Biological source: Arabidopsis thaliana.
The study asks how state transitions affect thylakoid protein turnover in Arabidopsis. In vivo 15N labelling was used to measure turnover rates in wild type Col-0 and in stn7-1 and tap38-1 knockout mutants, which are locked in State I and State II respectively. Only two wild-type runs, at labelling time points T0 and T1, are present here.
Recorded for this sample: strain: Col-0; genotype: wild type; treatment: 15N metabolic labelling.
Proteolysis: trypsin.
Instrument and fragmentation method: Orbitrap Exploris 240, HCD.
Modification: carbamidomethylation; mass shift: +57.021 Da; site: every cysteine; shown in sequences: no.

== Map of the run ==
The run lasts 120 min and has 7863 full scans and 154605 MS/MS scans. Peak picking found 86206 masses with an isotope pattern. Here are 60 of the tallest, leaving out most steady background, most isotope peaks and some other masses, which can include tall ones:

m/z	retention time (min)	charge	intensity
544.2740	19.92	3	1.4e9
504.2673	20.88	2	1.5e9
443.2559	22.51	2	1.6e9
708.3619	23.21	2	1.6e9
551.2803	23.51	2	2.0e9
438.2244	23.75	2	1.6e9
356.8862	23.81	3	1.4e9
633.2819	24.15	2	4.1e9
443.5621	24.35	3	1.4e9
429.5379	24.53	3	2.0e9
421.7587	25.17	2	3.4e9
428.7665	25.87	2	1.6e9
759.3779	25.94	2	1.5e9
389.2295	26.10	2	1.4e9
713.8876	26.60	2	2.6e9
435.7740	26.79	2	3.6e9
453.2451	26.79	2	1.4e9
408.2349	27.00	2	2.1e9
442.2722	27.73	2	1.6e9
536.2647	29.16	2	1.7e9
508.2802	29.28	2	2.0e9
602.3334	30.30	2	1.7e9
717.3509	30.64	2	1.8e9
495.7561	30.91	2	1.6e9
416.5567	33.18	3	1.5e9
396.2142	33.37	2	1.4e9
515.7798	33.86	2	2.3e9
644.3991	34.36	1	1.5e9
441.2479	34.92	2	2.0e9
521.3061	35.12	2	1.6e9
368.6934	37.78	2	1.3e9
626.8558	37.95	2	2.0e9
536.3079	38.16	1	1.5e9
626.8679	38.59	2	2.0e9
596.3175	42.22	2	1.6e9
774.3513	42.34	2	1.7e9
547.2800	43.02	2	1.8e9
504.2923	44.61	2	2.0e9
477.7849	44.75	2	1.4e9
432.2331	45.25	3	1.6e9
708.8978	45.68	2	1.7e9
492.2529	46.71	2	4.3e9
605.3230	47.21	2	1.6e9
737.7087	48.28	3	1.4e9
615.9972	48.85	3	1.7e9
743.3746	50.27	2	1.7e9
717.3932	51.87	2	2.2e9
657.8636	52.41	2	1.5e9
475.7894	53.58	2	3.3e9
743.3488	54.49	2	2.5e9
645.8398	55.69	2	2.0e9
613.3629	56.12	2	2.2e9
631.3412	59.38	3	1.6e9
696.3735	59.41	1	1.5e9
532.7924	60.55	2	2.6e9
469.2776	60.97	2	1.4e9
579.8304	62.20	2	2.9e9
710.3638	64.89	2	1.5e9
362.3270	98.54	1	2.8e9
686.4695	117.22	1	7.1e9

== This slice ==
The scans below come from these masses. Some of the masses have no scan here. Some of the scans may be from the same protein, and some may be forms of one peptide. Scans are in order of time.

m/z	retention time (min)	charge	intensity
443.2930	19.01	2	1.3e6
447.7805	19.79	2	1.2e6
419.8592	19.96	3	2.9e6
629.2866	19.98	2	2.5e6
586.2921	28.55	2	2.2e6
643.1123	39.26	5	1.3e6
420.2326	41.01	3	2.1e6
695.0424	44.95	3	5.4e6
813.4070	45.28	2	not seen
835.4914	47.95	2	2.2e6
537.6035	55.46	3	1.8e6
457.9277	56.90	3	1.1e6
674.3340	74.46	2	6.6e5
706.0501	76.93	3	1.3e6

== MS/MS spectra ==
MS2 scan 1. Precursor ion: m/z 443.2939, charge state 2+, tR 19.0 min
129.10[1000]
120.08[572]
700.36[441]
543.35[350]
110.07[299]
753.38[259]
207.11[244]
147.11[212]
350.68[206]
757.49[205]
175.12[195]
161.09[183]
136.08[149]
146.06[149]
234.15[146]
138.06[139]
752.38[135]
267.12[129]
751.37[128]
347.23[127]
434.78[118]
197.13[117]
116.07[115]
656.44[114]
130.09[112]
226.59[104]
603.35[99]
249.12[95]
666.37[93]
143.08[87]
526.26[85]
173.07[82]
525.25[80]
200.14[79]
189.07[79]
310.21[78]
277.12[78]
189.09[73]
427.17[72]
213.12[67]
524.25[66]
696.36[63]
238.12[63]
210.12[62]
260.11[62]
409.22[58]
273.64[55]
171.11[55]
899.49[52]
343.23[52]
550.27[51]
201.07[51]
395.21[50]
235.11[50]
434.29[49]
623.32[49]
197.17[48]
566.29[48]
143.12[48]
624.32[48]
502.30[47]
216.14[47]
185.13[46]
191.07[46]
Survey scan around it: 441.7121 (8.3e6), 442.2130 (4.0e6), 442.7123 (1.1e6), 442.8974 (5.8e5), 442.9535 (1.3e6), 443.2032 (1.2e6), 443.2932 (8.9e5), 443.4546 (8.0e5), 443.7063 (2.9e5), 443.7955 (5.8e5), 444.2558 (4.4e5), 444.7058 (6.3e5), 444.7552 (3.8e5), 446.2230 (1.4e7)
Marked peaks:
147.11 → y1 +K
234.15 → y2 +S
347.23 → y3 +L
543.35 → y5 +PV
656.44 → y6 +L
757.49 → y7 +T
343.23 → b3 +KTL
129.10 → y1-H2O
130.09 → y1-NH3
216.14 → y2-H2O
213.12 → b2-NH3
434.29 → precursor-H2O 2+
434.78 → precursor-NH3 2+
ID: KTLPVLSK
Conf.: toss-up, 50%
Close rivals: KTIPVLSK (toss-up, 50%)
Mass alone cannot separate the I and L versions.
Protein: AT4g12830/T20K18_180 (At4g12830, Q93ZN4)

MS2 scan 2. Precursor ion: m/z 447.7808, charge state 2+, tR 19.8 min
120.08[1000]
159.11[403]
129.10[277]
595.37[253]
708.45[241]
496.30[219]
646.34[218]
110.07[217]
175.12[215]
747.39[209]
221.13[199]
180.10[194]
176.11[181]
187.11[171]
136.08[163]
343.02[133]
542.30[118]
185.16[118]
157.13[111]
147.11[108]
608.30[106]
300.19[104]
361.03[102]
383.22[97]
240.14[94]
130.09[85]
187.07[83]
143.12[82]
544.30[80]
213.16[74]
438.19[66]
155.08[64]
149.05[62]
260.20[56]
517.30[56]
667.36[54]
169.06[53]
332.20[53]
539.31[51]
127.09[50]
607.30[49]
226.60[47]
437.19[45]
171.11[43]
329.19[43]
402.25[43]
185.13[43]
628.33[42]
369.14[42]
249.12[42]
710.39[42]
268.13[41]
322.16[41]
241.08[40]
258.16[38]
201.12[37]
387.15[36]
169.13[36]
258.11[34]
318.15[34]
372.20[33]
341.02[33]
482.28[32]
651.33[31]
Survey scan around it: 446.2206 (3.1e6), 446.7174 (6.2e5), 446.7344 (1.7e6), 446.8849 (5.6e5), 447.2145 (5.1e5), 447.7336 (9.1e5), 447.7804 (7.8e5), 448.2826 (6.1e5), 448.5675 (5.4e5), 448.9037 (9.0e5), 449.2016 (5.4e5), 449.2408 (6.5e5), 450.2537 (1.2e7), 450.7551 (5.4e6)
Marked peaks:
175.12 → y1 +R
383.22 → y3 +AH
496.30 → y4 +I
595.37 → y5 +V
708.45 → y6 +I
187.11 → b2 +SV
300.19 → b3 +I
159.11 → a2
110.07 → imm(H)
ID: SVIVIAHR
Conf.: very likely, 95%
Close rivals: none close
Protein: ABC transporter B family member 26, chloroplastic (ABCB26, Q8RY46)

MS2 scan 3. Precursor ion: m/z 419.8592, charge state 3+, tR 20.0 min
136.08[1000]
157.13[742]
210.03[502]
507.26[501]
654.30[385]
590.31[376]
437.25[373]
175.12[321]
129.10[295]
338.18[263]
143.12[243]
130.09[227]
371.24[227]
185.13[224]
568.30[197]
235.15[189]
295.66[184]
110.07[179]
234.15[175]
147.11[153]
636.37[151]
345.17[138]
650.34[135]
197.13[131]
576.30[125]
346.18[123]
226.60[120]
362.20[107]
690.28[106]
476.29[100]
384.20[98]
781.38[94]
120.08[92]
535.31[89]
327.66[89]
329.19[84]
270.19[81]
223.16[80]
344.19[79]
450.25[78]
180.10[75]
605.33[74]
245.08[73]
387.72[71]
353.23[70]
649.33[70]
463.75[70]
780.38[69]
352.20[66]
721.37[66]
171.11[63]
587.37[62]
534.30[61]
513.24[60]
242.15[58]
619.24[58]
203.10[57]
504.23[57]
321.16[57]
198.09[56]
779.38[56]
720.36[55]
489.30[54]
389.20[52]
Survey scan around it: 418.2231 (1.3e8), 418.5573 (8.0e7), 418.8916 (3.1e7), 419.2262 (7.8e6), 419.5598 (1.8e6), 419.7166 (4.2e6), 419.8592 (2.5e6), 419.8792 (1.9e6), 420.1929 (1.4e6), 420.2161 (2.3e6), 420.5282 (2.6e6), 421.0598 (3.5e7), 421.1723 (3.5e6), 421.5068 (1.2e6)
Marked peaks:
175.12 → y1 +R
338.18 → y2 +Y
437.25 → y3 +V
568.30 → y4 +M
619.24 → b5
690.28 → b6 +A
321.16 → y2-NH3
136.08 → imm(Y)
ID: MKEDDAMVYR
Conf.: near certain, 99%
Close rivals: none close
Protein: AT4g12830/T20K18_180 (At4g12830, Q93ZN4)

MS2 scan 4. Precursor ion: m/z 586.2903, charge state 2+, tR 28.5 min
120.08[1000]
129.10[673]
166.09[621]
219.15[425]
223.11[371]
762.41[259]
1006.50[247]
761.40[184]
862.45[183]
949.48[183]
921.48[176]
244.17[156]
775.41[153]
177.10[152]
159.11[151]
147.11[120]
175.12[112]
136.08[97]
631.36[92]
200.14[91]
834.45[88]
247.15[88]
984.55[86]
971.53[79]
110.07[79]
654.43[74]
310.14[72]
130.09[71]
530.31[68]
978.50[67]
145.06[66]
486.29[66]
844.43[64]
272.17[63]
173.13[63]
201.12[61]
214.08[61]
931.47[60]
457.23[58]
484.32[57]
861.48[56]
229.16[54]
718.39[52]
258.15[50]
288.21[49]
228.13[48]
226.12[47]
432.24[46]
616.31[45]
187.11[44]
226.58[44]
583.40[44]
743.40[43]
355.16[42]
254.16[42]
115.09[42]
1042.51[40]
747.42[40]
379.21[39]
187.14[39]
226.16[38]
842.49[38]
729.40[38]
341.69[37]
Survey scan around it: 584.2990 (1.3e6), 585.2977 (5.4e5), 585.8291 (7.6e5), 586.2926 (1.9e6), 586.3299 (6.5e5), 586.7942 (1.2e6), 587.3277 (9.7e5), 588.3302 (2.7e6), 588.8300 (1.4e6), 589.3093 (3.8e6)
Marked peaks:
166.09 → y1 +F
223.11 → y2 +G
310.14 → y3 +S
254.16 → b2 +RP
530.31 → b4 +YL
631.36 → b5 +T
718.39 → b6 +S
775.41 → b7 +G
862.45 → b8 +S
949.48 → b9 +S
1006.50 → b10 +G
379.21 → b7-H2O 2+
844.43 → b8-H2O
931.47 → b9-H2O
747.42 → a7
834.45 → a8
921.48 → a9
978.50 → a10
145.06 → int SG
120.08 → imm(F)
136.08 → imm(Y)
ID: RPYLTSGSSGF
Conf.: near certain, 99%
Close rivals: none close
Protein: AT4g12830/T20K18_180 (At4g12830, Q93ZN4)

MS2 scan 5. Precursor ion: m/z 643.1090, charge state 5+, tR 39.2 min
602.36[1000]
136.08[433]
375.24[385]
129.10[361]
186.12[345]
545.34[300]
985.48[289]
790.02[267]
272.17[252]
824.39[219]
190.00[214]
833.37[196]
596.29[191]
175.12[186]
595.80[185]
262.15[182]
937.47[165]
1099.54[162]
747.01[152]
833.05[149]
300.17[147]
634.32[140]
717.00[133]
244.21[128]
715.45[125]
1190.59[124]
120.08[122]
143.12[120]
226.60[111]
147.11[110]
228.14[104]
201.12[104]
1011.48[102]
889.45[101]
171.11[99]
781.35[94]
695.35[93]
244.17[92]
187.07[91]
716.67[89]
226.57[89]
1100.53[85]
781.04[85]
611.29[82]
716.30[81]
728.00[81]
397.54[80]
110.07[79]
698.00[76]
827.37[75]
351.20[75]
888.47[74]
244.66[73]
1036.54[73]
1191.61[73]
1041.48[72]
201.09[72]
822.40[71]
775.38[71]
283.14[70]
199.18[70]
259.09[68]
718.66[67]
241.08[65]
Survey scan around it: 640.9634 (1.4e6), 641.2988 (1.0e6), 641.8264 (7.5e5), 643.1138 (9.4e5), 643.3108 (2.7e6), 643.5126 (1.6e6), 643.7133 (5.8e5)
Marked peaks:
175.12 → y1 +R
262.15 → y2 +S
375.24 → y3 +I
244.66 → y4 2+ +I
545.34 → y5 +G
602.36 → y6 +G
715.45 → y7 +L
1190.59 → y11
595.80 → y11 2+
695.35 → b7
824.39 → b8 +E
937.47 → b9 +L
889.45 → b17 2+
1011.48 → b19 2+ +ED
728.00 → b20 3+ +C
747.01 → b21 3+ +G
790.02 → b22 3+ +E
822.40 → y15-H2O 2+
143.12 → int LG-CO
171.11 → int LG
187.07 → int GE
201.12 → int IS
228.14 → int NL
241.08 → int EE-H2O
259.09 → int EE
283.14 → int PNA
110.07 → imm(H)
ID: SSGHNLVELPNAGHHVQEDCGEELGGIISR
Conf.: near certain, 99%
Close rivals: none close
Protein: AT4g12830/T20K18_180 (At4g12830, Q93ZN4)

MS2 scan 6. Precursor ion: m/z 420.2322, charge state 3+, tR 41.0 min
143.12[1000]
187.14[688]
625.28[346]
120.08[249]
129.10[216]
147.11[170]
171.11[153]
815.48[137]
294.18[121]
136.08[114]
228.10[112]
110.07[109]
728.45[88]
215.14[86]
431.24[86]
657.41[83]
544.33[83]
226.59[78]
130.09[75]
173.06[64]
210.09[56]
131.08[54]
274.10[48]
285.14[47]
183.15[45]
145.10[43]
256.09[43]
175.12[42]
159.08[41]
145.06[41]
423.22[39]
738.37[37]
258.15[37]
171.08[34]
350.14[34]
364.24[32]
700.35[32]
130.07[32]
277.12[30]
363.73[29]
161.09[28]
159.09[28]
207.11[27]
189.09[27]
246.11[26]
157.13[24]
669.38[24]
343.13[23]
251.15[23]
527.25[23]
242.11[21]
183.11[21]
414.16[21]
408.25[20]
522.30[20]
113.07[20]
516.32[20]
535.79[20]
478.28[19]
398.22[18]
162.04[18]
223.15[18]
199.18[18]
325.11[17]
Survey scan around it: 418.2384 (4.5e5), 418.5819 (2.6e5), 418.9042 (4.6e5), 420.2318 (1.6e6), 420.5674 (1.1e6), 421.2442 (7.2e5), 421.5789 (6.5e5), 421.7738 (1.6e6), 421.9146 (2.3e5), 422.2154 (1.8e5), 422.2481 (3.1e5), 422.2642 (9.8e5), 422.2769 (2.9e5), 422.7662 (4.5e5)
Marked peaks:
147.11 → y1 +K
294.18 → y2 +F
431.24 → y3 +H
544.33 → y4 +L
657.41 → y5 +L
728.45 → y6 +A
815.48 → y7 +S
408.25 → y7 2+
171.11 → b2 +GL
129.10 → y1-H2O
130.09 → y1-NH3
478.28 → y9-H2O 2+
535.79 → y10-H2O 2+
143.12 → a2
258.15 → a3
131.08 → int GT-CO
145.06 → int DG-CO
159.08 → int GT
161.09 → int TS-CO
171.08 → int TS-H2O
173.06 → int DG
189.09 → int TS
223.15 → int LH-CO
228.10 → int GTS-H2O
246.11 → int GTS
251.15 → int LH
256.09 → int DGT-H2O
274.10 → int DGT
285.14 → int HF
364.24 → int LLH
398.22 → int LHF
110.07 → imm(H)
120.08 → imm(F)
ID: GLDGTSALLHFK
Conf.: near certain, 99%
Close rivals: none close
Protein: 1-aminocyclopropane-1-carboxylate oxidase homolog 3 (At1g06650, Q8H1S4)

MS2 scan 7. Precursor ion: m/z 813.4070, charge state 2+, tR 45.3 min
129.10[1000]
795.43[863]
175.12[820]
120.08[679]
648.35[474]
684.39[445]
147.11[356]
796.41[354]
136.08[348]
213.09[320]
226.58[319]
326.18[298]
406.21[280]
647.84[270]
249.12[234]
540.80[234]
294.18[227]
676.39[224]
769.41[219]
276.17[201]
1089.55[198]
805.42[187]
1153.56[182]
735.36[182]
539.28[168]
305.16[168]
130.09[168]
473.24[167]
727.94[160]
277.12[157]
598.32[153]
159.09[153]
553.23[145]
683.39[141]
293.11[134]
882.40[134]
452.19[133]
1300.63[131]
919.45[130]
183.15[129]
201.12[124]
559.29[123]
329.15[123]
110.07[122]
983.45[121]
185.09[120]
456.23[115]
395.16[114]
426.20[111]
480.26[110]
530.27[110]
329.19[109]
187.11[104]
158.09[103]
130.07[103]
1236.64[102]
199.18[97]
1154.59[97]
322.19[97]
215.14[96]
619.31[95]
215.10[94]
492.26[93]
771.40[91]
Marked peaks:
147.11 → y1 +K
735.36 → y8
882.40 → y9 +M[Oxidation]
983.45 → y10 +T
1153.56 → y12 +GL
1300.63 → y13 +F
213.09 → b2 +DP
326.18 → b3 +I
473.24 → b4 +F
530.27 → b5 +G
129.10 → y1-H2O
130.09 → y1-NH3
919.45 → y10-CH4SO
1089.55 → y12-CH4SO
185.09 → a2
120.08 → imm(F)
ID: DPIFGLTM[Oxidation]GASSQASK
Conf.: very likely, 90%
Close rivals: none close
Protein: AT4g12830/T20K18_180 (At4g12830, Q93ZN4)

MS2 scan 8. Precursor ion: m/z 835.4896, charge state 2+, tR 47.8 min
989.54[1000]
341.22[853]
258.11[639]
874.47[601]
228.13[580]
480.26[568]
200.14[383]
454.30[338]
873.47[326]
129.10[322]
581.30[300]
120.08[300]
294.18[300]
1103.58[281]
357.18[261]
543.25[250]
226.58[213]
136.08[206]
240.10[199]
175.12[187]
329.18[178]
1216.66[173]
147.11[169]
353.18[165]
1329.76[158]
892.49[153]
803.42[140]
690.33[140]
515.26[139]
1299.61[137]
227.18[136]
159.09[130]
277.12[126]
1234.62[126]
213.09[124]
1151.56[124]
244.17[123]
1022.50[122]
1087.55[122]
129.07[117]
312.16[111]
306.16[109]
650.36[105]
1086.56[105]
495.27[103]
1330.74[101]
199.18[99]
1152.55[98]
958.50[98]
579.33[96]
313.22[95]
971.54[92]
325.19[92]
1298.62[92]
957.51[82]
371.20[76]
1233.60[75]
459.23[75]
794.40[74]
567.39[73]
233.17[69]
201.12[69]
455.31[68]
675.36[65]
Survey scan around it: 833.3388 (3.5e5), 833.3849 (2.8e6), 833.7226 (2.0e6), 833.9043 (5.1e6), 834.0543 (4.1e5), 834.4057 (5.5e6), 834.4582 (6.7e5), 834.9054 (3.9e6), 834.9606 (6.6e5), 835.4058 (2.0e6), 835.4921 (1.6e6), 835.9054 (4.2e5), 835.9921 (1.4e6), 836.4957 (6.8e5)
Marked peaks:
147.11 → y1 +K
581.30 → y5
892.49 → y8 +PLT
989.54 → y9 +P
495.27 → y9 2+
1103.58 → y10 +N
1216.66 → y11 +L
1329.76 → y12 +L
228.13 → b2 +NL
341.22 → b3 +I
454.30 → b4 +L
567.39 → b5 +L
129.10 → y1-H2O
201.12 → y2-NH3
874.47 → y8-H2O
971.54 → y9-H2O
1086.56 → y10-NH3
200.14 → a2
313.22 → a3
199.18 → int LI-CO
227.18 → int LI
325.19 → int LNP
ID: NLILLNPPLTPEHAK
Conf.: near certain, 99%
Close rivals: none close
Protein: AT4g12830/T20K18_180 (At4g12830, Q93ZN4)

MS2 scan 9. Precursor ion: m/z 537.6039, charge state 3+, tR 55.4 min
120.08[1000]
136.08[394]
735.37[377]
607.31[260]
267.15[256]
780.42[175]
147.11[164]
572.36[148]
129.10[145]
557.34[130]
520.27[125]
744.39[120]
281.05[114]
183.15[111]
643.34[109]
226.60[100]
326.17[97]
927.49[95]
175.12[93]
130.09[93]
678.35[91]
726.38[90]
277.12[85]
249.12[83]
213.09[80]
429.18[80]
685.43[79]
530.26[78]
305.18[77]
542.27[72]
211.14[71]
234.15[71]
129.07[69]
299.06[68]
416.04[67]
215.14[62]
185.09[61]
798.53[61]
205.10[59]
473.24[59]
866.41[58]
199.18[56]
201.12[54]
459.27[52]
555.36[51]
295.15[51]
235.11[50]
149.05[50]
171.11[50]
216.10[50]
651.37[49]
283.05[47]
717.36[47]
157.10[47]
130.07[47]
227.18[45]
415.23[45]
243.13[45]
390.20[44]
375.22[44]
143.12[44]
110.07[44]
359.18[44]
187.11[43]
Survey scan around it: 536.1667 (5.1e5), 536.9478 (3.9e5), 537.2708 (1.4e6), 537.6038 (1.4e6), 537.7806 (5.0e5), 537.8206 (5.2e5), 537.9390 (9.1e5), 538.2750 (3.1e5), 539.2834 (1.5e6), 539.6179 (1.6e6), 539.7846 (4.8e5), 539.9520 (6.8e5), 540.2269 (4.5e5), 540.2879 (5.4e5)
Marked peaks:
147.11 → y1 +K
234.15 → y2 +S
305.18 → y3 +A
520.27 → y5 +SQ
607.31 → y6 +S
678.35 → y7 +A
735.37 → y8 +G
866.41 → y9 +M
213.09 → b2 +DP
326.17 → b3 +I
473.24 → b4 +F
530.26 → b5 +G
643.34 → b6 +L
744.39 → b7 +T
129.10 → y1-H2O
130.09 → y1-NH3
415.23 → y4-H2O
717.36 → y8-H2O
359.18 → y8-H2O 2+
726.38 → b7-H2O
185.09 → a2
129.07 → int GA
143.12 → int GL-CO
171.11 → int GL
183.15 → int PI-CO
211.14 → int PI
215.14 → int LT
216.10 → int SQ
120.08 → imm(F)
ID: DPIFGLTMGASSQASK picked at isotope +1
Conf.: near certain, 99%
Close rivals: none close
Protein: AT4g12830/T20K18_180 (At4g12830, Q93ZN4)

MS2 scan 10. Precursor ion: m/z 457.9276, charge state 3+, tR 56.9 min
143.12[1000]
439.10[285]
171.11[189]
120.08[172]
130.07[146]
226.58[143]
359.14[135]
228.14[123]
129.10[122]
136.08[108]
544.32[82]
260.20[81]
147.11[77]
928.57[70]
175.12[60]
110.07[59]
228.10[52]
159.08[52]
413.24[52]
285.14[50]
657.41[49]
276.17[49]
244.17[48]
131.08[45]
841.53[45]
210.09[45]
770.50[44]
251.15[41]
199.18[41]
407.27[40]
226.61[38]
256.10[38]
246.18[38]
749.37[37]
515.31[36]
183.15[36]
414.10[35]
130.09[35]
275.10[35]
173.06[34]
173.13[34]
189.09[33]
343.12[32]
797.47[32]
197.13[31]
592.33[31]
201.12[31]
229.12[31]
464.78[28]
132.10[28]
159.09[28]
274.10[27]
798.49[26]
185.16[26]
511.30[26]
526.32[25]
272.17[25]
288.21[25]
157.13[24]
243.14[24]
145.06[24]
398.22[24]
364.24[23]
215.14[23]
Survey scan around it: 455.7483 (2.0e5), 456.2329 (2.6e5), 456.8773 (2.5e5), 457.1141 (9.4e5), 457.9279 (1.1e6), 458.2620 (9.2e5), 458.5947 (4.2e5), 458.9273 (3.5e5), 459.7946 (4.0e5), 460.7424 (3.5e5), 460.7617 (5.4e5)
Relative to scan 6, this peptide measures about 113.09 Da heavier. Recurring here: that scan's b2. Moved by the same mass: scan 6's y1 to 260.20 (y2 here), y2 to 407.27 (y3 here), y3 to 544.32 (y4 here), y4 to 657.41 (y5 here), y5 to 770.50 (y6 here).
Marked peaks:
132.10 → y1 +I
260.20 → y2 +K
407.27 → y3 +F
544.32 → y4 +H
657.41 → y5 +L
770.50 → y6 +L
841.53 → y7 +A
928.57 → y8 +S
464.78 → y8 2+
515.31 → y9 2+ +T
171.11 → b2 +GL
592.33 → y11-H2O 2+
143.12 → a2
131.08 → int GT-CO
145.06 → int DG-CO
159.08 → int GT
173.06 → int DG
189.09 → int TS
201.12 → int LD-CO
229.12 → int LD
251.15 → int LH
274.10 → int DGT
276.17 → int FK
285.14 → int HF
364.24 → int LLH
398.22 → int LHF
511.30 → int LLHF
110.07 → imm(H)
120.08 → imm(F)
ID: GLDGTSALLHFKI
Conf.: near certain, 99%
Close rivals: none close
Protein: 1-aminocyclopropane-1-carboxylate oxidase homolog 3 (At1g06650, Q8H1S4)

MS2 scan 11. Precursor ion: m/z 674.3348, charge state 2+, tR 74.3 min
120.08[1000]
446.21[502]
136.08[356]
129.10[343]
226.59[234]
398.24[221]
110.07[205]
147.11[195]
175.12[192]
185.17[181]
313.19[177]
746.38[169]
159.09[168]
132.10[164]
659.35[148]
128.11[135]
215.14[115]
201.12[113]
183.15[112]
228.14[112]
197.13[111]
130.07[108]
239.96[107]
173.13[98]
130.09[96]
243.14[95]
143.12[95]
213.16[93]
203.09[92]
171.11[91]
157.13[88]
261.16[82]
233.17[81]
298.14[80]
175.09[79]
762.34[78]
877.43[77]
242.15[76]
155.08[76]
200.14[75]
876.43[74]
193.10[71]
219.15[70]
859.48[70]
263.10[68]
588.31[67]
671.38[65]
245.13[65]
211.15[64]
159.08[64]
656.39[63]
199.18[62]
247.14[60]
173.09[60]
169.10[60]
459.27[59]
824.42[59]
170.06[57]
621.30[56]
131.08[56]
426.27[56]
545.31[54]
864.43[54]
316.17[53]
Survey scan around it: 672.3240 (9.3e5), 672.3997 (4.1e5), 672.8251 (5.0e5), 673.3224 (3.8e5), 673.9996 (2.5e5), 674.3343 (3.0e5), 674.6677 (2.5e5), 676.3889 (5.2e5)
Marked peaks: no ion series assigned
ID: none found

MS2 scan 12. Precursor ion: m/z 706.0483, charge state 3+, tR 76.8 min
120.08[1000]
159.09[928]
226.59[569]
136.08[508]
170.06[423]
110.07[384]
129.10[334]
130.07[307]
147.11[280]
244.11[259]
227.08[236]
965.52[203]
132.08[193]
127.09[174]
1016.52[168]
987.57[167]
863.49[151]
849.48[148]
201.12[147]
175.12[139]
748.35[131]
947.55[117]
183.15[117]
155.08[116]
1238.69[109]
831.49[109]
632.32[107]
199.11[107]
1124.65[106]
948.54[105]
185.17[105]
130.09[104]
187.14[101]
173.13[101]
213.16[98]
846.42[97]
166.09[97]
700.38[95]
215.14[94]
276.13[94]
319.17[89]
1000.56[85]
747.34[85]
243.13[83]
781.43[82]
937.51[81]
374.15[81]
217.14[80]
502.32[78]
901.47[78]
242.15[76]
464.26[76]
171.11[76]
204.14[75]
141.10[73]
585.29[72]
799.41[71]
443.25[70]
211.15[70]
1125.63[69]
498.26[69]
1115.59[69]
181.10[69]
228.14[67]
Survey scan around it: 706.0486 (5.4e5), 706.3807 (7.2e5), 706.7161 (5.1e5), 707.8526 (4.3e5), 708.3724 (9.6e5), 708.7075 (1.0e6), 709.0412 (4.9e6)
Marked peaks:
147.11 → y1 +K
502.32 → y4 +LLE
831.49 → y7 +SLE
987.57 → y9 +GV
1124.65 → y10 +H
1238.69 → y11 +N
863.49 → y15 2+
965.52 → y17 2+ +GF
244.11 → b2 +WG
129.10 → y1-H2O
130.09 → y1-NH3
130.07 → y2-NH3 2+
781.43 → y14-NH3 2+
748.35 → b6-NH3
585.29 → b10-NH3 2+
799.41 → b14-NH3 2+
700.38 → precursor-NH3 3+
173.13 → int SL-CO
185.17 → int VI-CO
201.12 → int SL
213.16 → int VI
228.14 → int QV
276.13 → int FQ
443.25 → int SLEL
110.07 → imm(H)
120.08 → imm(F)
159.09 → imm(W)
ID: WGFFQVINHGVSLELLEK
Conf.: near certain, 99%
Close rivals: none close
Protein: 1-aminocyclopropane-1-carboxylate oxidase homolog 3 (At1g06650, Q8H1S4) (or a close relative)

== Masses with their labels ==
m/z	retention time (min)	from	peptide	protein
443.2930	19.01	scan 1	KTLPVLSK (I or L uncertain)	AT4g12830/T20K18_180 (Q93ZN4)
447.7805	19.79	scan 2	SVIVIAHR	ABCB26
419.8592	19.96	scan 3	MKEDDAMVYR	AT4g12830/T20K18_180 (Q93ZN4)
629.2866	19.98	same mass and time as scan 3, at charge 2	MKEDDAMVYR	AT4g12830/T20K18_180 (Q93ZN4)
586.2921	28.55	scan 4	RPYLTSGSSGF	AT4g12830/T20K18_180 (Q93ZN4)
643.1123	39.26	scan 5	SSGHNLVELPNAGHHVQEDCGEELGGIISR	AT4g12830/T20K18_180 (Q93ZN4)
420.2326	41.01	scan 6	GLDGTSALLHFK	At1g06650
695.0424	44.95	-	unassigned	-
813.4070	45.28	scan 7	DPIFGLTM[Oxidation]GASSQASK	AT4g12830/T20K18_180 (Q93ZN4)
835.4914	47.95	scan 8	NLILLNPPLTPEHAK	AT4g12830/T20K18_180 (Q93ZN4)
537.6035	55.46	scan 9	DPIFGLTMGASSQASK picked at isotope +1	AT4g12830/T20K18_180 (Q93ZN4)
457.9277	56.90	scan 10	GLDGTSALLHFKI	At1g06650
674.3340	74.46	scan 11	unassigned	-
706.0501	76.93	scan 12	WGFFQVINHGVSLELLEK	At1g06650 (or a close relative)

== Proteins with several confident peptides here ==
- Scans 1, 3, 4, 5, 7, 8 and 9: 6 peptides of AT4g12830/T20K18_180 (At4g12830, Q93ZN4). These scans cover residues 103-118, 151-158, 230-244, 281-301 and 356-385 of its 393 residues.
- Scans 6, 10 and 12: 3 peptides of 1-aminocyclopropane-1-carboxylate oxidase homolog 3 (At1g06650, Q8H1S4). These scans cover residues 94-111 and 357-369 of its 369 residues. 1 of the peptides could also come from a close relative.